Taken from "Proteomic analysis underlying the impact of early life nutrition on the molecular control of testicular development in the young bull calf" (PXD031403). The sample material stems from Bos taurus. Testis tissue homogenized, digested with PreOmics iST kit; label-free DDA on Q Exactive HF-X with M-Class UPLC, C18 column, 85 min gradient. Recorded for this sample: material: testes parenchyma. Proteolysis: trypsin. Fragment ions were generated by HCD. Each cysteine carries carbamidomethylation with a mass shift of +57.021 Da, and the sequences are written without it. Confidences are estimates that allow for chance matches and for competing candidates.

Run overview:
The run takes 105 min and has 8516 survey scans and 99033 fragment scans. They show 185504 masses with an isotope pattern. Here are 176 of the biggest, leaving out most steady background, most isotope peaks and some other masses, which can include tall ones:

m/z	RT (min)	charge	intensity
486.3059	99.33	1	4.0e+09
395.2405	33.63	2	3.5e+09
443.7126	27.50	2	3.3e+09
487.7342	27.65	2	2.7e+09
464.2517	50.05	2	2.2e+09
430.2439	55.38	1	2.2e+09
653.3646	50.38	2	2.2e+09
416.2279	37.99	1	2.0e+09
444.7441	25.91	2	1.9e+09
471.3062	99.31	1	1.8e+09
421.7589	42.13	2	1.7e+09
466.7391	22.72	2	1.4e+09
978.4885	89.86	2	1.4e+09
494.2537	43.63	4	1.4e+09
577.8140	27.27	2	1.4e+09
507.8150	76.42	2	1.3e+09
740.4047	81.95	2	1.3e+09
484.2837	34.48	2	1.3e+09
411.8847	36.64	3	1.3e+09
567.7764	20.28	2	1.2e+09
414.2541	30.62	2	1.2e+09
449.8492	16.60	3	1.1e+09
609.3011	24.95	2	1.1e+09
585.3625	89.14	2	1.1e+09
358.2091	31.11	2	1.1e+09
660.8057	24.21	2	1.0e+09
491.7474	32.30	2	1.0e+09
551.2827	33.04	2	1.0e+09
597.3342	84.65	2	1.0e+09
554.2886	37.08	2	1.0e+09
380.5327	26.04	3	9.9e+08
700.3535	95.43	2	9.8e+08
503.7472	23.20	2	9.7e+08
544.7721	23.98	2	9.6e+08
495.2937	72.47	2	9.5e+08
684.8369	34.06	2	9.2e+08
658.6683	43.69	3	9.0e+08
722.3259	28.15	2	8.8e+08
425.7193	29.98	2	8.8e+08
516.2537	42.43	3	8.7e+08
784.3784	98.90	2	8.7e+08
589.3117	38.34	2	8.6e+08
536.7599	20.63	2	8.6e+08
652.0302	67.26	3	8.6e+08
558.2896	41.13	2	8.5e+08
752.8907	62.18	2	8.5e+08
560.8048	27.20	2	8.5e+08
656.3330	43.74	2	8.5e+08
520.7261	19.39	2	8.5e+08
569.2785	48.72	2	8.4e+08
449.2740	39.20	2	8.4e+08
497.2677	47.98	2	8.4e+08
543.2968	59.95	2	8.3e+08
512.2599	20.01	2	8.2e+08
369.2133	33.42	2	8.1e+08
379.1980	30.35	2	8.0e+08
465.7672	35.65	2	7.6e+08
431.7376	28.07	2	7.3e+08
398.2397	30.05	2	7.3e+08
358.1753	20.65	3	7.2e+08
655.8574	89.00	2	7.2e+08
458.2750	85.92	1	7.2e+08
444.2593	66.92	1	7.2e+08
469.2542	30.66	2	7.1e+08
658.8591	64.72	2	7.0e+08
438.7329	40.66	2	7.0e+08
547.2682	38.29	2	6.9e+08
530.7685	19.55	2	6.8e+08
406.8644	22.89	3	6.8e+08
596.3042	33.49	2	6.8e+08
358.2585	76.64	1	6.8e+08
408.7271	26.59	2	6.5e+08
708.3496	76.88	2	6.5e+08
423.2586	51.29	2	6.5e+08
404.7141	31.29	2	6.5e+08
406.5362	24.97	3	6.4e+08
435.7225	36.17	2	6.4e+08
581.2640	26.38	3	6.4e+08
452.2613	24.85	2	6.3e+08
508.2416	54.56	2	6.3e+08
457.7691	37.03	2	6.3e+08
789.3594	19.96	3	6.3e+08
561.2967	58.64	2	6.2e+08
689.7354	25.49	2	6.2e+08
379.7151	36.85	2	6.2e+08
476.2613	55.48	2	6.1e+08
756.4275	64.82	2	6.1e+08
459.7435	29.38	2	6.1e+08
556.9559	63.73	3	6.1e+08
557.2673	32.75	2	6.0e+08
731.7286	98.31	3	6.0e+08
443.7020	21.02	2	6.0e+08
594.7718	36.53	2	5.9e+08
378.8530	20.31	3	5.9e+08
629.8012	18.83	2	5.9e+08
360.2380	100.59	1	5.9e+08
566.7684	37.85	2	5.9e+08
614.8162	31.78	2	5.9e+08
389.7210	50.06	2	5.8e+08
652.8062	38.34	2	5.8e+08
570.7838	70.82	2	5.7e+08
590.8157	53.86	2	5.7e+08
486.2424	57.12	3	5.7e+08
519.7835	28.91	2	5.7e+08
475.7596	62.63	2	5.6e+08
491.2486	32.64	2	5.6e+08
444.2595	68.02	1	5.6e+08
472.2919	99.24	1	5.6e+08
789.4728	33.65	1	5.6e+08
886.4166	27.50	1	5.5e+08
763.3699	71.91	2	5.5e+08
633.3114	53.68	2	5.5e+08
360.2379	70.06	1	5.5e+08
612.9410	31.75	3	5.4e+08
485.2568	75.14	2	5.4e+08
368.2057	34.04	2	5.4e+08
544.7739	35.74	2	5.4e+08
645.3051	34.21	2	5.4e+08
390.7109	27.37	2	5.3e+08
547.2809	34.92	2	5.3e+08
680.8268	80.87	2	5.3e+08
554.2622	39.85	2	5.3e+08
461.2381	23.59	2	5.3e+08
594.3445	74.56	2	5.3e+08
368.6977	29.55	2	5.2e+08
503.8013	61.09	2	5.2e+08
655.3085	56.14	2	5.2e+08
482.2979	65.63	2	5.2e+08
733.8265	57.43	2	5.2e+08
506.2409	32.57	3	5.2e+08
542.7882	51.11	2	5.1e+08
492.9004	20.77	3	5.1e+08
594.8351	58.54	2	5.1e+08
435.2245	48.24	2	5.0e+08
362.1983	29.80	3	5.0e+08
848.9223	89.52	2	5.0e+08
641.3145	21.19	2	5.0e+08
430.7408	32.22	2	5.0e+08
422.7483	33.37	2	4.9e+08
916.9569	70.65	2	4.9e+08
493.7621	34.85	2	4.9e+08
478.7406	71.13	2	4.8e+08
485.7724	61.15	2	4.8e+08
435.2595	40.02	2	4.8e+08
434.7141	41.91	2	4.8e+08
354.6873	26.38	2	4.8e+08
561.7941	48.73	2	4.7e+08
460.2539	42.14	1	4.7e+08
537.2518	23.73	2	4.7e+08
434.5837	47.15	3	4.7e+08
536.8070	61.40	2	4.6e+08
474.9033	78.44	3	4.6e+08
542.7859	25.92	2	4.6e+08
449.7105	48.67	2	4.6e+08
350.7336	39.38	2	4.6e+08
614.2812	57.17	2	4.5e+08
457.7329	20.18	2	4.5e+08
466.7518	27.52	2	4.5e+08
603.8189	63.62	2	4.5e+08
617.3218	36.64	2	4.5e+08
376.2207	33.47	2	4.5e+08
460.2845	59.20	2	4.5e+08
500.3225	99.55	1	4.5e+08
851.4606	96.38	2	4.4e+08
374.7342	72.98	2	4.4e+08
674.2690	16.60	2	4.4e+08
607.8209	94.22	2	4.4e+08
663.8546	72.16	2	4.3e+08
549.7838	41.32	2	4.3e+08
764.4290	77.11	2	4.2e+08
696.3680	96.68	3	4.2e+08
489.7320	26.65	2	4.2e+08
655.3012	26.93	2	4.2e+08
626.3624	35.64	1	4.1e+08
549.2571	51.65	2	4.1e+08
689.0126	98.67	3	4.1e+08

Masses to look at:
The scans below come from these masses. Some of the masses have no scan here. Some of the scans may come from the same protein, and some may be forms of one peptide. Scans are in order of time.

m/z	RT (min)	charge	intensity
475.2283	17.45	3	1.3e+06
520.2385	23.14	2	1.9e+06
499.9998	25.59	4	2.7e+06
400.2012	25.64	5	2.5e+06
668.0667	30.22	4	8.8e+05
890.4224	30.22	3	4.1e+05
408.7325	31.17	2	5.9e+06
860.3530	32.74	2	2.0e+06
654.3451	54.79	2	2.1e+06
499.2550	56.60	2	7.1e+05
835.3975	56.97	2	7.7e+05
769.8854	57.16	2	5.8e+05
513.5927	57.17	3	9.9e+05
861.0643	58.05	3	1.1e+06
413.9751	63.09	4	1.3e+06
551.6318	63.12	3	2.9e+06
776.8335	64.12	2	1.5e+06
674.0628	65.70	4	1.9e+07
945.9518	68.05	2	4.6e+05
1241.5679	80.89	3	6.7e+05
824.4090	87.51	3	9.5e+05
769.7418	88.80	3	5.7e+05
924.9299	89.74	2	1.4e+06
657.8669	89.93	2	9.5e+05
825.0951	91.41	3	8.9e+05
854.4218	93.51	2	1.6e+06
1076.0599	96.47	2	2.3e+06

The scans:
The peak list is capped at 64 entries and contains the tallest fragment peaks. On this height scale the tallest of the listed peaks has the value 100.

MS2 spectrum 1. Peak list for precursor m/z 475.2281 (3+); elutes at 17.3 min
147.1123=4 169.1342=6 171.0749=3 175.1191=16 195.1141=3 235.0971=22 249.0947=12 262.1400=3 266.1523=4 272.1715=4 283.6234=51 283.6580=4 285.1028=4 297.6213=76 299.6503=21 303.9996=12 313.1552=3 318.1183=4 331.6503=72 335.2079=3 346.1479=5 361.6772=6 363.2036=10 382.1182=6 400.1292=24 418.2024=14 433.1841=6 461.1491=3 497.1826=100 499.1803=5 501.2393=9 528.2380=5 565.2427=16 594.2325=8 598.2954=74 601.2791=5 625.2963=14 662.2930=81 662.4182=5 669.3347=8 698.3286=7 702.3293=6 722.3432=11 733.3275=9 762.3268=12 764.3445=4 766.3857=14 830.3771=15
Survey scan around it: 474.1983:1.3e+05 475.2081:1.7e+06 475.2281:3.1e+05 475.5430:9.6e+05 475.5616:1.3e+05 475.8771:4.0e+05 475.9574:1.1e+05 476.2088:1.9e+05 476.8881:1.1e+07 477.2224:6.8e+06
What it could be:
* KLDEDTPPHEDK (90%)
Ions assigned: 147.1123: y1+ | 262.1400: y2+ | 313.1552: y5++ | 361.6772: y6++ | 528.2380: y4+ | 601.2791: b5+ | 625.2963: y5+ | 702.3293: b6+ | 722.3432: y6+

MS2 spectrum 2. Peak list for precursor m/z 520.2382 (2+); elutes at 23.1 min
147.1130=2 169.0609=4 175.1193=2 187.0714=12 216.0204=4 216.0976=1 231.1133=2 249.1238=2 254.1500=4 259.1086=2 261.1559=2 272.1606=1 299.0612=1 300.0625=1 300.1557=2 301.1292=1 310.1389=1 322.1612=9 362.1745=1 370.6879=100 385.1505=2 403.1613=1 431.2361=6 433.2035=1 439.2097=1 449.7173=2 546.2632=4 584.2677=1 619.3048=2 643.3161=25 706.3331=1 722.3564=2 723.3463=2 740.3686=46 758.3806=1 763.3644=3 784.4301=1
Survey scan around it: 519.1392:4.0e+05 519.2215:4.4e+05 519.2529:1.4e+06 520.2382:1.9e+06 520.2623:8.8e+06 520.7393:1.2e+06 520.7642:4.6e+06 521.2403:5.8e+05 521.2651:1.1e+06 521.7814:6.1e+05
What it could be:
* EFGSVSGDNK (90%)
Ions assigned: 147.1130: y1+ | 249.1238: a2+ | 259.1086: b2-H2O+ | 261.1559: y2+ | 403.1613: b4-H2O+ | 433.2035: y4+ | 619.3048: y6+ | 706.3331: y7+ | 763.3644: y8+

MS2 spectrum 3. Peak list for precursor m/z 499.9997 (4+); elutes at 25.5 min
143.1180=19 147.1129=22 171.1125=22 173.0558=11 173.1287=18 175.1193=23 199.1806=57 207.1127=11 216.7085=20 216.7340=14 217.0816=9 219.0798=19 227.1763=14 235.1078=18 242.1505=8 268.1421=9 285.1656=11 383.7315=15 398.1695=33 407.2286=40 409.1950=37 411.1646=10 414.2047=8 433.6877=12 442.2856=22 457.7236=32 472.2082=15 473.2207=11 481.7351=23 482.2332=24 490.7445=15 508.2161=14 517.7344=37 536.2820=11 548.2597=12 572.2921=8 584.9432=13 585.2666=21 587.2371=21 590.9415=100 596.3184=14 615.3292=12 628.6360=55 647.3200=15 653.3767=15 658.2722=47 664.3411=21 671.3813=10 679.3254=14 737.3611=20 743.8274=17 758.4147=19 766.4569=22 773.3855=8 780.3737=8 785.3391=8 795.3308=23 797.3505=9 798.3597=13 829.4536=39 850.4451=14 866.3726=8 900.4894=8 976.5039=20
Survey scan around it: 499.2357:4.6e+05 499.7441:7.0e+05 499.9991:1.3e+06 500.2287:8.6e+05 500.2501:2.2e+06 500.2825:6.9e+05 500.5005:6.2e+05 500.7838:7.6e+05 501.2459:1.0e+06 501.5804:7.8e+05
What it could be:
* LLQRPPEEPAAHADCHR (99%)
Ions assigned: 175.1193: y1+ | 199.1806: a2+ | 227.1763: b2+ | 398.1695: y6++ | 433.6877: y7++ | 472.2082: y3+ | 517.7344: y9++ | 548.2597: y14+++ | 587.2371: y4+ | 590.9415: y15+++ | 628.6360: y16+++ | 658.2722: y5+ | 743.8274: y13++ | 795.3308: y6+ | 866.3726: y7+
Apparently also in the isolation window: VAASTQPLGR, charge 2, m/z 500.28; its peaks: 171.1125: b2+ | 242.1505: b3+ | 671.3813: y6+ | 758.4147: y7+ | 829.4536: y8+ | 900.4894: y9+

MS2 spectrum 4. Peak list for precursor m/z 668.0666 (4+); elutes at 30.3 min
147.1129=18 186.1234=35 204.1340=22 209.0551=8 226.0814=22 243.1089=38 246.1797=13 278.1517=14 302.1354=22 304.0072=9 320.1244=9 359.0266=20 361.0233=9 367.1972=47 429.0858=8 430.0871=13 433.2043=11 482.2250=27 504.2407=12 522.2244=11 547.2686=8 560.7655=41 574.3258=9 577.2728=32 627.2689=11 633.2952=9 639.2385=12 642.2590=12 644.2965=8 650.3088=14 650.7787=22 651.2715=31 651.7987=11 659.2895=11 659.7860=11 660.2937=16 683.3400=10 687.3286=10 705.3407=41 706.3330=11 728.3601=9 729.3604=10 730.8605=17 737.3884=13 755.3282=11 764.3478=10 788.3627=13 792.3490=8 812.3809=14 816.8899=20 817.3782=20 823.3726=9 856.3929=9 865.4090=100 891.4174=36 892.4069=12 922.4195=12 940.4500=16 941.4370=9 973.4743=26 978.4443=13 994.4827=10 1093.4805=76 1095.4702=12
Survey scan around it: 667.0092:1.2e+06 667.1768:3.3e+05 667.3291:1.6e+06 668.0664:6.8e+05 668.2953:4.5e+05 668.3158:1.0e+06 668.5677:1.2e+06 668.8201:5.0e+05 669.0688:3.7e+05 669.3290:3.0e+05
What it could be:
* GKPNTGQEQPGDSATEVPSREPEMK (99%)
Ions assigned: 147.1129: y1+ | 186.1234: b2+ | 278.1517: y2+ | 302.1354: internal ATE | 504.2407: y4+ | 577.2728: y16+++ | 627.2689: internal PNTGQE | 633.2952: y5+ | 683.3400: b7+ | 687.3286: y12++ | 730.8605: y13++ | 788.3627: y14++ | 812.3809: b8+ | 816.8899: y15++ | 856.3929: y16-H2O++ | 865.4090: y16++ | 922.4195: b9-H2O+ | 940.4500: b9+ | 973.4743: y8+

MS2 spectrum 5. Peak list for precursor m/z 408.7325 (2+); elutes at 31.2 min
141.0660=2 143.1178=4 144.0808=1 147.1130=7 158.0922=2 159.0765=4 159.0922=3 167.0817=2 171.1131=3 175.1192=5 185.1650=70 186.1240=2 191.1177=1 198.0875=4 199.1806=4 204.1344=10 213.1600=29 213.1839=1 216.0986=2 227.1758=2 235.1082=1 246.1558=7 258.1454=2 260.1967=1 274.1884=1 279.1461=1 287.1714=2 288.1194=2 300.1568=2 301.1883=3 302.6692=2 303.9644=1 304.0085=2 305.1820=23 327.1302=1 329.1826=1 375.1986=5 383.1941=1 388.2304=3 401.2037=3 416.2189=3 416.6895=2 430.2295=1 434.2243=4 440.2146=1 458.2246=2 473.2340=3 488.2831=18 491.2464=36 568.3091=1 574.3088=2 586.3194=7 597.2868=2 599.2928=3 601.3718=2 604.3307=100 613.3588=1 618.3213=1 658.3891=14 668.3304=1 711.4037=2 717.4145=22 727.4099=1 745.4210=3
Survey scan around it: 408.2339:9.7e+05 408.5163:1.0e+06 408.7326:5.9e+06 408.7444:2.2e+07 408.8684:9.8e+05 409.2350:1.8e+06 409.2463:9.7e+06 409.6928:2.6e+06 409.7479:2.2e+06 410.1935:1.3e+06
What it could be:
* ASGILEAR (99%)
Ions assigned: 141.0660: b2-H2O+ | 158.0922: y1-NH3+ | 159.0765: b2+ | 175.1192: y1+ | 198.0875: b3-H2O+ | 216.0986: b3+ | 246.1558: y2+ | 301.1883: y5++ | 329.1826: b4+ | 375.1986: y3+ | 488.2831: y4+ | 601.3718: y5+ | 658.3891: y6+ | 727.4099: y7-H2O+ | 745.4210: y7+

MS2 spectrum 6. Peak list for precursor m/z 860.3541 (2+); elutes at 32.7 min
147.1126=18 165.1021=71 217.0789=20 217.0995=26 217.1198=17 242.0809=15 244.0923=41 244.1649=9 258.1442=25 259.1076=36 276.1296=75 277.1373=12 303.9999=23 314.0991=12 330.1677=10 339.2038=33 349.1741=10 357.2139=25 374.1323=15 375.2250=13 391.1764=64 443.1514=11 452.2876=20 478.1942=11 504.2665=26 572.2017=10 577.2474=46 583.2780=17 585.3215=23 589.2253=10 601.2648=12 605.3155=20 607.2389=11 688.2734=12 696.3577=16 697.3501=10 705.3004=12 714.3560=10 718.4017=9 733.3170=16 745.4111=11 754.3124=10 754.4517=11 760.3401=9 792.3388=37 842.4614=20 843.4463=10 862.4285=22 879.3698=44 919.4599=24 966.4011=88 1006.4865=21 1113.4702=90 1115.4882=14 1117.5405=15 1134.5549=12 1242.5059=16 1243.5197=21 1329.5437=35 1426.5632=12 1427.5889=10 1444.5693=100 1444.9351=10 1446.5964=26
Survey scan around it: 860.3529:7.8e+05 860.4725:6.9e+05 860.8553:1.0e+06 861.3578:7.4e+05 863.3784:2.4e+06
What it could be:
* FQDSEFSSSQGEDEK (99%)
Ions assigned: 147.1126: y1+ | 244.0923: internal QD | 258.1442: y2-H2O+ | 259.1076: b2-NH3+ | 276.1296: b2+ | 374.1323: b3-NH3+ | 391.1764: y3+ | 478.1942: b4+ | 577.2474: y5+ | 589.2253: b5-H2O+ | 607.2389: b5+ | 688.2734: y6-NH3+ | 705.3004: y6+ | 754.3124: b6+ | 792.3388: y7+ | 879.3698: y8+ | 966.4011: y9+ | 1113.4702: y10+ | 1242.5059: y11+ | 1243.5197: y11+ isotope | 1329.5437: b12+ | 1426.5632: b13-H2O+ | 1444.5693: b13+

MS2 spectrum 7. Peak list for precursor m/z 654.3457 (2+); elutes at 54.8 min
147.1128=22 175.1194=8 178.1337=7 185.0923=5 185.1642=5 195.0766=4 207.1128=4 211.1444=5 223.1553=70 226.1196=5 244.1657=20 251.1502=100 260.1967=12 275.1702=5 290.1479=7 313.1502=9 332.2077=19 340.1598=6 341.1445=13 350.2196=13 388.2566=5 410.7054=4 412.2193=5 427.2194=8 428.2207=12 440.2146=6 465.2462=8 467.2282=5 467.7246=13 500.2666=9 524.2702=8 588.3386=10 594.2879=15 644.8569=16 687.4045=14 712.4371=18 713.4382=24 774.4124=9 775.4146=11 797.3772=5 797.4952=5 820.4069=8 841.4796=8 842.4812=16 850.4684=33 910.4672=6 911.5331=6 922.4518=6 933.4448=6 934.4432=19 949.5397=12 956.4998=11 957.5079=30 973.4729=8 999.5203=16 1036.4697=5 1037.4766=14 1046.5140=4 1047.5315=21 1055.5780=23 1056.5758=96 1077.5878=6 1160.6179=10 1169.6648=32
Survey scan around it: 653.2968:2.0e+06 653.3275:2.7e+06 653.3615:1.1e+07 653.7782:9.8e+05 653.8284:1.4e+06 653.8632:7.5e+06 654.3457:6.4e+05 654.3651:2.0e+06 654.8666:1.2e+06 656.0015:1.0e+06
What it could be:
* ETGAVYVAEIGAK (99%)
Ions assigned: 147.1128: y1+ | 275.1702: y3+ | 341.1445: b4-H2O+ | 388.2566: y4+ | 440.2146: b5-H2O+ | 500.2666: y5-NH3+ | 588.3386: y6+ | 687.4045: y7+ | 850.4684: y8+ | 949.5397: y9+ | 1077.5878: y11+ | 1160.6179: y12-H2O+
Apparently also in the isolation window: HLVDEPQNLIK, charge 2, m/z 653.36; its peaks: 251.1502: b2+ | 260.1967: y2+ | 350.2196: b3+ | 465.2462: b4+ | 594.2879: b5+ | 712.4371: y6+ | 841.4796: y7+ | 933.4448: b8+ | 956.4998: y8+ | 1055.5780: y9+

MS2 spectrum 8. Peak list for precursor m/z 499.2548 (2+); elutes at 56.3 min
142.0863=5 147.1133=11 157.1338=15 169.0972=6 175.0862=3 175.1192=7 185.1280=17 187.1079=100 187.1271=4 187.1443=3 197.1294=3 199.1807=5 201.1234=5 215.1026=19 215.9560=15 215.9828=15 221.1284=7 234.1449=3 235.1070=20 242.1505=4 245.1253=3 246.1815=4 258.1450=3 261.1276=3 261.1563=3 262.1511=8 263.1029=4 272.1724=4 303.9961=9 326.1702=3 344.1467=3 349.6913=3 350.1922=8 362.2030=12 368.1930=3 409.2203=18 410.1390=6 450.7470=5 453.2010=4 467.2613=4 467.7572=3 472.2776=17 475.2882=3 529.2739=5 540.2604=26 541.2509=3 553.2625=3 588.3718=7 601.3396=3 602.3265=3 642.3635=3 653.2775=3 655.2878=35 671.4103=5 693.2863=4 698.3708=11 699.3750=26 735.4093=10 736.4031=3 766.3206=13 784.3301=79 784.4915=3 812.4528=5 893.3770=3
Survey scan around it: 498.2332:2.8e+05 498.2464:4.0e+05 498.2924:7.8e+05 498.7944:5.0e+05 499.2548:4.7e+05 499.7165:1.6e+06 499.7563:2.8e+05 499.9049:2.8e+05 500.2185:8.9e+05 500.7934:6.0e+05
What it could be:
* DFM(+15.99)LITNK (90%)
Ions assigned: 147.1133: y1+ | 235.1070: a2+ | 261.1563: y2+ | 263.1029: b2+ | 362.2030: y3+ | 410.1390: b3+ | 475.2882: y4+ | 588.3718: y5+ | 671.4103: y6-CH4SO+ | 735.4093: y6+

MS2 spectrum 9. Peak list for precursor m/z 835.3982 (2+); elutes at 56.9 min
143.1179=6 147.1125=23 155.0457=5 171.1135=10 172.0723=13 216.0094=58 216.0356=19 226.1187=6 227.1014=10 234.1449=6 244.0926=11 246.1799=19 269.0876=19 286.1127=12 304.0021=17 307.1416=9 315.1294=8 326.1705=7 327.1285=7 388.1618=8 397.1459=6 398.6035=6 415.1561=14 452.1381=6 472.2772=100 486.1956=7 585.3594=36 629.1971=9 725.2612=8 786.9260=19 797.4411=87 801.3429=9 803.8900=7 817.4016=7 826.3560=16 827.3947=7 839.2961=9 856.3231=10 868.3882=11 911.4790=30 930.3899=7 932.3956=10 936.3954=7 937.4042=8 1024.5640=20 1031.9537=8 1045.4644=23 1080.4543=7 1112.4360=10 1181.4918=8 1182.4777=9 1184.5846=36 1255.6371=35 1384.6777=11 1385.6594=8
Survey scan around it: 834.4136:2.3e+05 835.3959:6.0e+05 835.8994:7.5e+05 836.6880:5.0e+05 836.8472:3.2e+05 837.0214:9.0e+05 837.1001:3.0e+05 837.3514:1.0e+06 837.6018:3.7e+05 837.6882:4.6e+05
What it could be:
* NGNEACLNPDLPEVK (99%)
Ions assigned: 147.1125: y1+ | 155.0457: b2-NH3+ | 172.0723: b2+ | 227.1014: internal PE | 244.0926: internal NE | 246.1799: y2+ | 269.0876: b3-NH3+ | 286.1127: b3+ | 315.1294: internal NEA | 326.1705: internal PDL | 327.1285: internal NPD | 388.1618: internal CLN | 397.1459: b4-H2O+ | 415.1561: b4+ | 472.2772: y4+ | 486.1956: b5+ | 585.3594: y5+ | 629.1971: b6-NH3+ | 797.4411: y7+ | 856.3231: b8-NH3+ | 911.4790: y8+ | 1024.5640: y9+ | 1181.4918: b11-NH3+ | 1184.5846: y10+ | 1255.6371: y11+ | 1384.6777: y12+

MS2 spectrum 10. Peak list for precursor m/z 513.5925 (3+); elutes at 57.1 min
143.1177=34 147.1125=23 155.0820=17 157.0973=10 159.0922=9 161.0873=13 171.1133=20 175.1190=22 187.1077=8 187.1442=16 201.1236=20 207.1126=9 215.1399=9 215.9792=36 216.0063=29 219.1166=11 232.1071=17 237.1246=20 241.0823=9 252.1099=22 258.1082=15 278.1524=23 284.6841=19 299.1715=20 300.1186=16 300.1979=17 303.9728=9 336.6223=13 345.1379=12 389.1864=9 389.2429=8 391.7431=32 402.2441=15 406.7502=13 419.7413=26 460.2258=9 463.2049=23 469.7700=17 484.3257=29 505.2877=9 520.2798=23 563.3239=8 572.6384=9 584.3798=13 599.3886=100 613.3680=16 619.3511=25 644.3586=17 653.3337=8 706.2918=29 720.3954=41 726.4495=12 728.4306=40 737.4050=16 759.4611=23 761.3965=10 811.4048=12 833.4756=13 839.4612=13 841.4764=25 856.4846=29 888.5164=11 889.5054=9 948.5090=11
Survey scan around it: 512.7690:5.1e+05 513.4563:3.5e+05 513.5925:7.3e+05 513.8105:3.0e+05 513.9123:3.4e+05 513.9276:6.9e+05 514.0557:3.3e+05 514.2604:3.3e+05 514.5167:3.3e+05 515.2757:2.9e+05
What it could be:
* HGGPNQDLTVLEMK (99%)
Ions assigned: 147.1125: y1+ | 232.1071: b5++ | 252.1099: b3+ | 278.1524: y2+ | 345.1379: b7-NH3++ | 389.1864: y3-H2O+ | 463.2049: b5+ | 520.2798: y4+ | 619.3511: y5+ | 706.2918: b7+ | 720.3954: y6+ | 833.4756: y7+ | 948.5090: y8+
Apparently also in the isolation window: GLQEPLTLR, charge 2, m/z 513.80; its peaks: 171.1133: b2+ | 175.1190: y1+ | 299.1715: b3+ | 599.3886: y5+ | 728.4306: y6+ | 856.4846: y7+

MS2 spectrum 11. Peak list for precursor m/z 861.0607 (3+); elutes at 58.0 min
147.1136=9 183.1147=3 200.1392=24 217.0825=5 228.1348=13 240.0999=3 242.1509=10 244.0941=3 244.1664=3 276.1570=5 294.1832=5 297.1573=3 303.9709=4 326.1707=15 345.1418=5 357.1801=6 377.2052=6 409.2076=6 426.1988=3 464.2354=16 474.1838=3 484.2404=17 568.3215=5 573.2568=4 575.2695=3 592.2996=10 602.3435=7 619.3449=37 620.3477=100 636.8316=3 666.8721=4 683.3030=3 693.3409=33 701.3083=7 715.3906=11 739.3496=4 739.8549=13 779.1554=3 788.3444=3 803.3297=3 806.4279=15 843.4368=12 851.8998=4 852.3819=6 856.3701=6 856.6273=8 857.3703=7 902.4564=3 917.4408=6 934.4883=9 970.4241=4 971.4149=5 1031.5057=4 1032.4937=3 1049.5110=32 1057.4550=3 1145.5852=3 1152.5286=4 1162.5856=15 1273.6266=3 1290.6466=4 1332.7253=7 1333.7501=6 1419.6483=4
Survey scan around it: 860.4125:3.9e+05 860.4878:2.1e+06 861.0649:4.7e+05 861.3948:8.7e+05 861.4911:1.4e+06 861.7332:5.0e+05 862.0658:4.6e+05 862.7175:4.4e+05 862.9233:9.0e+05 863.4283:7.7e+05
What it could be:
* NLSEEQSEASSEQLDQLTQSTEK (99%)
Ions assigned: 147.1136: y1+ | 200.1392: a2+ | 217.0825: internal SE | 228.1348: b2+ | 242.1509: internal QL | 244.0941: internal DQ | 276.1570: y2+ | 297.1573: b3-H2O+ | 345.1418: internal EQS | 357.1801: internal QLD | 377.2052: y3+ | 426.1988: b4-H2O+ | 464.2354: y4+ | 474.1838: internal SEEQ | 573.2568: b5+ | 575.2695: y5-NH3+ | 592.2996: y5+ | 636.8316: y11-H2O++ | 683.3030: b6-H2O+ | 693.3409: y6+ | 701.3083: b6+ | 788.3444: b7+ | 806.4279: y7+ | 934.4883: y8+ | 970.4241: b9-H2O+ | 1031.5057: y9-H2O+ | 1032.4937: y9-NH3+ | 1049.5110: y9+ | 1057.4550: b10-H2O+ | 1145.5852: y10-NH3+ | 1162.5856: y10+ | 1273.6266: y11-NH3+ | 1290.6466: y11+

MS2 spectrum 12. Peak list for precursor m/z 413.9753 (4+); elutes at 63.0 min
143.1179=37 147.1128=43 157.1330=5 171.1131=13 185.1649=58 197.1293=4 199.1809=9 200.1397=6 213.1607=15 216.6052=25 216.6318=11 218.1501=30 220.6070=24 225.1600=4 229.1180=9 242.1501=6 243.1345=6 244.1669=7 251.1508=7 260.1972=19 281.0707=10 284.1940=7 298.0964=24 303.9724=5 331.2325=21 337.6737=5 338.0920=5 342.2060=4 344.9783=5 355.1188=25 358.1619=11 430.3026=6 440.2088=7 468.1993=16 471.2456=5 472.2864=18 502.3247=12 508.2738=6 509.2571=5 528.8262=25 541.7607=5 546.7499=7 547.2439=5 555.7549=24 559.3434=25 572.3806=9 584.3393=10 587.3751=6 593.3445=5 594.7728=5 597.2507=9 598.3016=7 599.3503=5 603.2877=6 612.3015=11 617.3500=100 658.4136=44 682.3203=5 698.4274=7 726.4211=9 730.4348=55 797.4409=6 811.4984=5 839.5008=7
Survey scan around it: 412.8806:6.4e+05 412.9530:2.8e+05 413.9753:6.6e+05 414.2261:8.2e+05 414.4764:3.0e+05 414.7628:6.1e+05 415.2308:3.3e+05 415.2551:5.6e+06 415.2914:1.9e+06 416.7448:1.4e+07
What it could be:
* CHGLELDRELVLAK (99%)
Ions assigned: 147.1128: y1+ | 200.1397: y2-H2O+ | 218.1501: y2+ | 298.0964: b2+ | 331.2325: y3+ | 355.1188: b3+ | 358.1619: internal ELD | 430.3026: y4+ | 440.2088: a4+ | 468.1993: b4+ | 471.2456: internal LELD | 472.2864: y8++ | 528.8262: y9++ | 546.7499: b9-H2O++ | 547.2439: b9-NH3++ | 555.7549: b9++ | 584.3393: y10-H2O++ | 593.3445: y10++ | 597.2507: b5+ | 603.2877: b10-H2O++ | 612.3015: b10++ | 811.4984: y7-NH3+

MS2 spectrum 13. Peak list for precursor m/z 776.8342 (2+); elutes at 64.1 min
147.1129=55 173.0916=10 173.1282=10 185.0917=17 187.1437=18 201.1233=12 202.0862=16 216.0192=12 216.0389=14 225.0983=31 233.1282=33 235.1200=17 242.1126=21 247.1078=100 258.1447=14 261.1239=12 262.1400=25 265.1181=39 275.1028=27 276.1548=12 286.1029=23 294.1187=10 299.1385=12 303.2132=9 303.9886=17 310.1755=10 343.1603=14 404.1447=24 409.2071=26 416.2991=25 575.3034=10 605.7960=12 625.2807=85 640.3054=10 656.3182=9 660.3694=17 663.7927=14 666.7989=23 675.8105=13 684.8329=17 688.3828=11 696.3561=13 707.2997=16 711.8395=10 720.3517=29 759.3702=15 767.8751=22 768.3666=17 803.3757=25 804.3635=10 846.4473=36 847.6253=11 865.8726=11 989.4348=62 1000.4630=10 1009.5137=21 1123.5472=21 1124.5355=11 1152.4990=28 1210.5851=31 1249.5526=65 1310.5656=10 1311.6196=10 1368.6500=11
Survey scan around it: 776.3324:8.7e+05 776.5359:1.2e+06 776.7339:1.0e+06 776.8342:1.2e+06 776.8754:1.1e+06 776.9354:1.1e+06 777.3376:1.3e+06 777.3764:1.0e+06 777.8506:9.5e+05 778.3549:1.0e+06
What it could be:
* DSTPYGEYGSWYK (99%)
Ions assigned: 147.1129: y1+ | 286.1029: b3-H2O+ | 310.1755: y2+ | 625.2807: y10++ | 640.3054: y5+ | 666.7989: y11-H2O++ | 675.8105: y11++ | 803.3757: y6+ | 989.4348: y8+ | 1152.4990: y9+ | 1249.5526: y10+

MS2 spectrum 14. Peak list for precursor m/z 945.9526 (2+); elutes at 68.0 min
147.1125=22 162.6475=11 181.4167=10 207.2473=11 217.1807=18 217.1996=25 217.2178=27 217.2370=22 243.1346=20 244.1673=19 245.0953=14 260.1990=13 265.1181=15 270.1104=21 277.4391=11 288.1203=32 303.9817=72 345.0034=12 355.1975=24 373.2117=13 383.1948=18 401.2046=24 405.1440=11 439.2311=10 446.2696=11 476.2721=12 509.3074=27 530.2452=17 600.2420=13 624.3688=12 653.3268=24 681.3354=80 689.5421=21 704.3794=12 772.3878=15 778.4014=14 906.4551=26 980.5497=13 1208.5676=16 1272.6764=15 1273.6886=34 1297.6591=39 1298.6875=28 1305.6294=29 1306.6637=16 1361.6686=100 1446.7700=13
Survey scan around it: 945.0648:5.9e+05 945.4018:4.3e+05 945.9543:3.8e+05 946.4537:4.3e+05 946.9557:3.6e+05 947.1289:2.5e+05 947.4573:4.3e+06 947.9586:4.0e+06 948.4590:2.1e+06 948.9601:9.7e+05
What it could be:
* ESALEPM(+15.99)NGEIIDDTLK (90%)
Ions assigned: 147.1125: y1+ | 260.1990: y2+ | 270.1104: b3-H2O+ | 288.1203: b3+ | 373.2117: a4+ | 383.1948: b4-H2O+ | 401.2046: b4+ | 476.2721: y4+ | 530.2452: b5+ | 681.3354: y12++ | 704.3794: y6+ | 1297.6591: y12-CH4SO+ | 1361.6686: y12+

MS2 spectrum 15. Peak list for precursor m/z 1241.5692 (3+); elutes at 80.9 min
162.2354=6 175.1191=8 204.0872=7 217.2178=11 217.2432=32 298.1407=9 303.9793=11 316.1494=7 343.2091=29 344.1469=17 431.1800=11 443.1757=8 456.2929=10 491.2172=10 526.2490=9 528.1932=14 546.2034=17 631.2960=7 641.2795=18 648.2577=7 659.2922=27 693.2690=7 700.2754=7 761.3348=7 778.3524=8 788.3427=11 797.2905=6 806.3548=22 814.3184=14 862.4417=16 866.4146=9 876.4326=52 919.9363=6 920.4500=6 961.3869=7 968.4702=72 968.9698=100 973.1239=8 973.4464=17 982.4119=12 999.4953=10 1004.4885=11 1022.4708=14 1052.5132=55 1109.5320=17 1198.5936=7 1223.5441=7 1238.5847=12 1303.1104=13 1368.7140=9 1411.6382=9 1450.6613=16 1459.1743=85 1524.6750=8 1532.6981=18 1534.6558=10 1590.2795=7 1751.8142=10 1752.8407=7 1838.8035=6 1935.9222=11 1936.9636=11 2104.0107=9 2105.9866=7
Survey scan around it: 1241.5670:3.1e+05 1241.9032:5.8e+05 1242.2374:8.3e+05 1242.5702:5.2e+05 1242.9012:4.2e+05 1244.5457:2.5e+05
What it could be:
* DSLDDLFPSEEEQNPAPSPGGGDVAAQHGGYEIPAR (90%)
Ions assigned: 175.1191: y1+ | 298.1407: b3-H2O+ | 316.1494: b3+ | 343.2091: y3+ | 344.1469: internal LDD | 431.1800: b4+ | 443.1757: internal PSEE | 456.2929: y4+ | 528.1932: b5-H2O+ | 546.2034: b5+ | 631.2960: a6+ | 641.2795: b6-H2O+ | 659.2922: b6+ | 700.2754: internal PSEEEQ | 788.3427: b7-H2O+ | 806.3548: b7+ | 862.4417: y8+ | 876.4326: y18++ | 919.9363: y19++ | 968.4702: y20++ | 968.9698: y20++ isotope | 999.4953: y9+ | 1052.5132: y22++ | 1109.5320: y23++ | 1198.5936: y11+ | 1368.7140: y13+ | 1459.1743: y29++ | 1532.6981: y30++ | 1751.8142: y18+ | 1935.9222: y20+ | 2104.0107: y22+

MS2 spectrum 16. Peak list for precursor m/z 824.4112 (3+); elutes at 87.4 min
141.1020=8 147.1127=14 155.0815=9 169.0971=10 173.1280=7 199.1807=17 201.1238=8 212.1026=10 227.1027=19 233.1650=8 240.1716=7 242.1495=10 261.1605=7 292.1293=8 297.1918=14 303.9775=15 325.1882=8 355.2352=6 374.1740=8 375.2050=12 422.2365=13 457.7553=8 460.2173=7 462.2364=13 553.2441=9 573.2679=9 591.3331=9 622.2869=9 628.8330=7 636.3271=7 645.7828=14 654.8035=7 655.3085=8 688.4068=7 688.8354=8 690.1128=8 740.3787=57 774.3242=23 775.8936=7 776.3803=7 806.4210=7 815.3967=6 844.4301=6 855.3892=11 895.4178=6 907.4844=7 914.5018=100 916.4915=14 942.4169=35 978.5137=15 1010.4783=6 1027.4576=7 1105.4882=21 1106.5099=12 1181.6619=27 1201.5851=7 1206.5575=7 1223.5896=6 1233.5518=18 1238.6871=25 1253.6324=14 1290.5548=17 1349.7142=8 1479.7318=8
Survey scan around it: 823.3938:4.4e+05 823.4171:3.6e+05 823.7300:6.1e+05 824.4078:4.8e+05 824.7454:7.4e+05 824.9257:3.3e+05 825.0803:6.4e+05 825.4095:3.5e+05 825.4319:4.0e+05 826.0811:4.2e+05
What it could be:
* EREEETPAYQGPGIPELLSPMK (90%)
Ions assigned: 141.1020: internal PA-CO | 147.1127: y1+ | 155.0815: internal GP | 169.0971: internal PA | 173.1280: internal LS-CO | 201.1238: internal LS | 212.1026: internal GPG | 227.1027: internal PE | 292.1293: internal YQ | 325.1882: internal GPGI | 375.2050: y3+ | 457.7553: y8++ | 460.2173: internal PAYQ | 462.2364: y4+ | 553.2441: b9++ | 591.3331: y11++ | 645.7828: b11++ | 688.4068: y6+ | 774.3242: b6+ | 914.5018: y8+ | 942.4169: b8+ | 1105.4882: b9+ | 1181.6619: y11+ | 1238.6871: y12+ | 1290.5548: b11+ | 1349.7142: y13-NH3+

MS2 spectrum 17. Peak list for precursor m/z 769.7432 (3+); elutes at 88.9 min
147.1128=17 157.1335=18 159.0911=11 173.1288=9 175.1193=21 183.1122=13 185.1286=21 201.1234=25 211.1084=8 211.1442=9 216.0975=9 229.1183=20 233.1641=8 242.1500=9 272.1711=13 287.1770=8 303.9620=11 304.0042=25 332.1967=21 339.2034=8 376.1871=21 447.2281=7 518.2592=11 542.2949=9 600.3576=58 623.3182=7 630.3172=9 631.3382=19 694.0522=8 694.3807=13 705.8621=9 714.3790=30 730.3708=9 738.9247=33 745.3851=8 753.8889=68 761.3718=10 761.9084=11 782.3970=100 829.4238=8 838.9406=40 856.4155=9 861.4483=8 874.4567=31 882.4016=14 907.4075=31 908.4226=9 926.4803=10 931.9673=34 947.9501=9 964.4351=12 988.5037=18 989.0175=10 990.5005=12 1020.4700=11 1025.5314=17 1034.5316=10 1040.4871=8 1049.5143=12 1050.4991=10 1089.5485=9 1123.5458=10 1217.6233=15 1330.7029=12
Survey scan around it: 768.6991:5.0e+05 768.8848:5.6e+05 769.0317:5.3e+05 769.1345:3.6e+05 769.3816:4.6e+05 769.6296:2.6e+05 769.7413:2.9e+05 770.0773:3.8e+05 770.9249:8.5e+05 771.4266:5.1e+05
What it could be:
* ALFLDALGPPPVTGEGGDP(+15.99)GVRR (35%)
Ions assigned: 157.1335: a2+ | 173.1288: internal VT-CO | 175.1193: y1+ | 183.1122: internal VT-H2O | 185.1286: b2+ | 201.1234: internal VT | 229.1183: internal LD | 242.1500: internal ALG | 332.1967: b3+ | 339.2034: internal ALGP | 376.1871: internal FLD | 542.2949: b5-H2O+ | 600.3576: y5+ | 631.3382: b6+ | 753.8889: y15++ | 782.3970: y16++ | 829.4238: y8+ | 838.9406: y17++ | 874.4567: y18++ | 931.9673: y19++ | 988.5037: y20++

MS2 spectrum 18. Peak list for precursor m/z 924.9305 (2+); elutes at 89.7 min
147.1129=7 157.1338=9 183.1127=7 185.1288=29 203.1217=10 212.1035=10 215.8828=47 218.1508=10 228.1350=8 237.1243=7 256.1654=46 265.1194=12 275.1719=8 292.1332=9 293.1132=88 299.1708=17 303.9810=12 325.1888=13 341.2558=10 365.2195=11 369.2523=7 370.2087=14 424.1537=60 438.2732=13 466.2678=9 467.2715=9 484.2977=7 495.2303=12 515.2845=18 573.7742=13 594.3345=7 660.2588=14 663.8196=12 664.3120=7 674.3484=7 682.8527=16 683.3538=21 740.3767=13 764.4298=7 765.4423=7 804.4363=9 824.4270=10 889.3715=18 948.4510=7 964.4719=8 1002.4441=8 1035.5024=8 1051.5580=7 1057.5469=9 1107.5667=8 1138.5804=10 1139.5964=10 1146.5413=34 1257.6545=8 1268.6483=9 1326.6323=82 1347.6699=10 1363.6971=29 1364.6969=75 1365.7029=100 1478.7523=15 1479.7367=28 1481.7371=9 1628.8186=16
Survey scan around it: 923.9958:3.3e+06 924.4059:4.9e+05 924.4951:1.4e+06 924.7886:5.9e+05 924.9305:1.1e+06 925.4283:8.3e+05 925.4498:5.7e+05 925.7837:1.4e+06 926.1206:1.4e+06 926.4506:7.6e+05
What it could be:
* YEMVPNLLTQHCACI (99%)
Ions assigned: 265.1194: a2+ | 292.1332: y2+ | 293.1132: b2+ | 325.1888: internal PNL | 424.1537: b3+ | 438.2732: internal PNLL | 660.2588: y5+ | 663.8196: b11++ | 889.3715: y7+ | 1002.4441: y8+ | 1326.6323: b11+

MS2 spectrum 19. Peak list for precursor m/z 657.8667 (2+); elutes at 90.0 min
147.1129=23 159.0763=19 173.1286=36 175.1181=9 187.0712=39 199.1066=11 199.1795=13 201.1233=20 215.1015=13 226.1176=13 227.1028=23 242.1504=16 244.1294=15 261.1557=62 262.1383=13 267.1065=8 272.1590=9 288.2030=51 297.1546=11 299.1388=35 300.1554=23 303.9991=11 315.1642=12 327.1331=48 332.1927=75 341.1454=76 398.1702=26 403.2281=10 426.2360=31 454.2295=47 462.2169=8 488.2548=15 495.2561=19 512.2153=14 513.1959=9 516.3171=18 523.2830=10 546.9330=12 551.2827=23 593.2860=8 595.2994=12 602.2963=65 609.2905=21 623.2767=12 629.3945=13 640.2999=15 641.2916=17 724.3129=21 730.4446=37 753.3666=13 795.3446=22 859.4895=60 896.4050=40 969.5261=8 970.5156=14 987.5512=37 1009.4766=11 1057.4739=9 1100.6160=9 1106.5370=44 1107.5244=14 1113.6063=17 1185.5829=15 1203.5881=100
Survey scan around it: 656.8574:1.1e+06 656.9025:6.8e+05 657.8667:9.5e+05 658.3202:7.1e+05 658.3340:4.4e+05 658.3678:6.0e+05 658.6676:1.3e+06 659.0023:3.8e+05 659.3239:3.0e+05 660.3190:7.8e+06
What it could be:
* VDIQETILDLR (99%)
Ions assigned: 175.1181: y1+ | 215.1015: b2+ | 288.2030: y2+ | 403.2281: y3+ | 516.3171: y4+ | 629.3945: y5+ | 730.4446: y6+ | 859.4895: y7+ | 969.5261: y8-H2O+ | 970.5156: y8-NH3+ | 987.5512: y8+ | 1100.6160: y9+

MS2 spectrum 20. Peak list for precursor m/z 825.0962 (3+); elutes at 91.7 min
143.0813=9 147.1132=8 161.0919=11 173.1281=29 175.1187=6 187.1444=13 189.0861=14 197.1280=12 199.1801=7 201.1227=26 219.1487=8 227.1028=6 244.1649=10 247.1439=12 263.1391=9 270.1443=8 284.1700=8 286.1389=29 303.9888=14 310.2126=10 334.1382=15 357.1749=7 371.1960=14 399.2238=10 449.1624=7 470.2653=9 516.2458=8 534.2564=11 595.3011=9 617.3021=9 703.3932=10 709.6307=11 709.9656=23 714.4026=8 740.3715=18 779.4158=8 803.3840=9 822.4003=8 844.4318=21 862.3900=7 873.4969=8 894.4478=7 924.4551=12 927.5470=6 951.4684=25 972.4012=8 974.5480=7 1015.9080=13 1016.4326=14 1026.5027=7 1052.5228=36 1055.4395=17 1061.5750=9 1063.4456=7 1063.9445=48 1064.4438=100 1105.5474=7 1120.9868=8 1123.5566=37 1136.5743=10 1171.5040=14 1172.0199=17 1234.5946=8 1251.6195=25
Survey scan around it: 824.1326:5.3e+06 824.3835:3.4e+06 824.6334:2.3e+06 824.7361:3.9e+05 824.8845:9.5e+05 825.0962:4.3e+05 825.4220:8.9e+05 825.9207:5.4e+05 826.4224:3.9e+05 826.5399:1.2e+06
What it could be: no reliable match
Several fragments fit a peptide of similar m/z: ADVIQATGDAICIFR, charge 2, m/z 825.42; its peaks: 175.1187: y1+ | 286.1389: b3+ | 399.2238: b4+ | 595.3011: y4+ | 894.4478: y7+ | 951.4684: y8+ | 1052.5228: y9+ | 1123.5566: y10+ | 1251.6195: y11+

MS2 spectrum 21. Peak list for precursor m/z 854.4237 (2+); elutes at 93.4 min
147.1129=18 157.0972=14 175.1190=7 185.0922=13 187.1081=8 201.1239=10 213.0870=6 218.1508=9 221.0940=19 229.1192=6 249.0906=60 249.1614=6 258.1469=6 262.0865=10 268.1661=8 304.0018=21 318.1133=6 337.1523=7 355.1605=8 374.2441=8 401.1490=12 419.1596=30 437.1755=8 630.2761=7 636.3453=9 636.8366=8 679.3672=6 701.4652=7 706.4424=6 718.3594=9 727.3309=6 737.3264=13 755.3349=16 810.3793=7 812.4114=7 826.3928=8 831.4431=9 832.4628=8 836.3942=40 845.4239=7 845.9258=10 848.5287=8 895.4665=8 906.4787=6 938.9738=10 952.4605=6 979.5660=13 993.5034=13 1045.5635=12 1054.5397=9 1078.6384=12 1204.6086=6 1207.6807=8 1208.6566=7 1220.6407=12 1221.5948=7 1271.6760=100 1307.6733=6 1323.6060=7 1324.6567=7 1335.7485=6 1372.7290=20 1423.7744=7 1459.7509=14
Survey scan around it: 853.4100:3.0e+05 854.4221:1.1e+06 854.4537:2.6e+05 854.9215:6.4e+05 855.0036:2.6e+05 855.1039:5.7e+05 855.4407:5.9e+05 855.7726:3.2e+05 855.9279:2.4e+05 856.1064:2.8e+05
What it could be:
* M(+15.99)TSTPETLLEEIEAK (99%)
Ions assigned: 147.1129: y1+ | 201.1239: y2-NH3+ | 218.1508: y2+ | 221.0940: a2+ | 249.0906: b2+ | 318.1133: b3-H2O+ | 419.1596: b4-H2O+ | 437.1755: b4+ | 636.3453: y11++ | 718.3594: y6+ | 831.4431: y7+ | 845.4239: precursor-H2O++ | 845.9258: precursor-H2O++ isotope | 1045.5635: y9+ | 1271.6760: y11+ | 1372.7290: y12+ | 1459.7509: y13+
Apparently also in the isolation window: SPTSQEVMFLTIQVK, charge 2, m/z 854.45; its peaks: 185.0922: b2+ | 630.2761: b6+ | 848.5287: y7+ | 979.5660: y8+ | 1078.6384: y9+ | 1207.6807: y10+

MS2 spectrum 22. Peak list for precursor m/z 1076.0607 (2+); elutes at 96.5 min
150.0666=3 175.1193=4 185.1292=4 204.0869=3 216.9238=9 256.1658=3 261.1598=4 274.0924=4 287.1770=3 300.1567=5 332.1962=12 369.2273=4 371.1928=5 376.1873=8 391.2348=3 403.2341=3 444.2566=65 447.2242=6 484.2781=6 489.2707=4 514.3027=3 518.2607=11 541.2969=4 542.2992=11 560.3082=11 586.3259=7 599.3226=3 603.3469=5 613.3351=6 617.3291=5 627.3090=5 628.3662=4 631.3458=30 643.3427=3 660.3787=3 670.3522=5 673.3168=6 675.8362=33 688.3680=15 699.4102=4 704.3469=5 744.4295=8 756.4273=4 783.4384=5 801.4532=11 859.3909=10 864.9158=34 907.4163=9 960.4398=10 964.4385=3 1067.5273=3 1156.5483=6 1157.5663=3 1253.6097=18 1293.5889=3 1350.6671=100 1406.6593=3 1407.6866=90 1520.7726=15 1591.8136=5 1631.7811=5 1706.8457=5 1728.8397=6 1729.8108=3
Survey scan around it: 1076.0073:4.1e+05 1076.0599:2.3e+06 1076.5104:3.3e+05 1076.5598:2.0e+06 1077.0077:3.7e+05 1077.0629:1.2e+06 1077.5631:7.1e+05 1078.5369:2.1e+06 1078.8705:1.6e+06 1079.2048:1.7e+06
What it could be:
* ALFLDALGPPPVTGEGGDP(+15.99)GVR (70%)
Ions assigned: 175.1193: y1+ | 185.1292: b2+ | 261.1598: internal LF | 300.1567: internal LDA | 332.1962: b3+ | 376.1873: internal FLD | 391.2348: internal PPPV | 444.2566: y4+ | 447.2242: internal FLDA | 489.2707: internal LFLD | 542.2992: b5-H2O+ | 560.3082: b5+ | 603.3469: a6+ | 613.3351: b6-H2O+ | 627.3090: y13++ | 631.3458: b6+ | 675.8362: y14++ | 704.3469: y15++ | 744.4295: b7+ | 783.4384: b8-H2O+ | 801.4532: b8+ | 859.3909: y9+ | 960.4398: y10+ | 1253.6097: y13+ | 1350.6671: y14+ | 1407.6866: y15+ | 1520.7726: y16+ | 1591.8136: y17+ | 1706.8457: y18+

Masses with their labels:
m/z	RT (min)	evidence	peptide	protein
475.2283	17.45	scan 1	KLDEDTPPHEDK	KLC2
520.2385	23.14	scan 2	EFGSVSGDNK	KLC2
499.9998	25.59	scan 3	LLQRPPEEPAAHADCHR	INHA
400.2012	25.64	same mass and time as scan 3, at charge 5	LLQRPPEEPAAHADCHR	INHA
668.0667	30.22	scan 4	GKPNTGQEQPGDSATEVPSREPEMK	OS9
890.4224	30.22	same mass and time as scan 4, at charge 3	GKPNTGQEQPGDSATEVPSREPEMK	OS9
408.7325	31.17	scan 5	ASGILEAR	SLC44A2
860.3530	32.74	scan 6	FQDSEFSSSQGEDEK	FAM169A
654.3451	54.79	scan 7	ETGAVYVAEIGAK	NHLRC3
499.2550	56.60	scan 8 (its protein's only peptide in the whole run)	DFM(+15.99)LITNK	CHURC1 (rests on one peptide)
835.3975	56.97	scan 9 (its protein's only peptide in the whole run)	NGNEACLNPDLPEVK	CXCL9 (rests on one peptide)
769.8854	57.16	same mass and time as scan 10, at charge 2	HGGPNQDLTVLEMK	OS9
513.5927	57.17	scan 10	HGGPNQDLTVLEMK	OS9
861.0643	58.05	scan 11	NLSEEQSEASSEQLDQLTQSTEK	FAM169A
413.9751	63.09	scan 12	CHGLELDRELVLAK	INHA
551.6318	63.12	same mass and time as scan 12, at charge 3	CHGLELDRELVLAK	INHA
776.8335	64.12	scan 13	DSTPYGEYGSWYK	KLC2
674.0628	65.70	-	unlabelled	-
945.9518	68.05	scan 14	ESALEPM(+15.99)NGEIIDDTLK	FAM169A
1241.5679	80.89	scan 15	DSLDDLFPSEEEQNPAPSPGGGDVAAQHGGYEIPAR	KLC2
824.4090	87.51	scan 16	EREEETPAYQGPGIPELLSPMK	OS9
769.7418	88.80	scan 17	ALFLDALGPPPVTGEGGDP(+15.99)GVRR (only a guess)	INHA, if the peptide is right
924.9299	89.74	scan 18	YEMVPNLLTQHCACI	INHA
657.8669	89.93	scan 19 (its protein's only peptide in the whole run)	VDIQETILDLR	DNAAF6 (rests on one peptide)
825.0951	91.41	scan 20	unlabelled	-
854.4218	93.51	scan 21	M(+15.99)TSTPETLLEEIEAK	UPF3B
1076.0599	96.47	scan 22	ALFLDALGPPPVTGEGGDP(+15.99)GVR (uncertain)	INHA, if the peptide is right

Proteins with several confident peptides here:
- Scans 1, 2, 13 and 15: 4 peptides of Kinesin light chain (KLC2, A0AAA9S260). These scans cover residues 145-156, 162-197, 400-409 and 427-439 of its 645 residues.
- Scans 3, 12 and 18: 3 peptides of Inhibin alpha chain (INHA, P07994). These scans cover residues 18-31, 242-258 and 346-360 of its 360 residues. Scans 17 and 22 may belong here too.
- Scans 4, 10 and 16: 3 peptides of Protein OS-9 (OS9, Q3MHX6). These scans cover residues 85-106, 379-403 and 550-563 of its 667 residues.
- Scans 6, 11 and 14: 3 peptides of Family with sequence similarity 169 member A (FAM169A, A0A3Q1LX85). These scans cover residues 357-371, 436-452 and 624-646 of its 685 residues.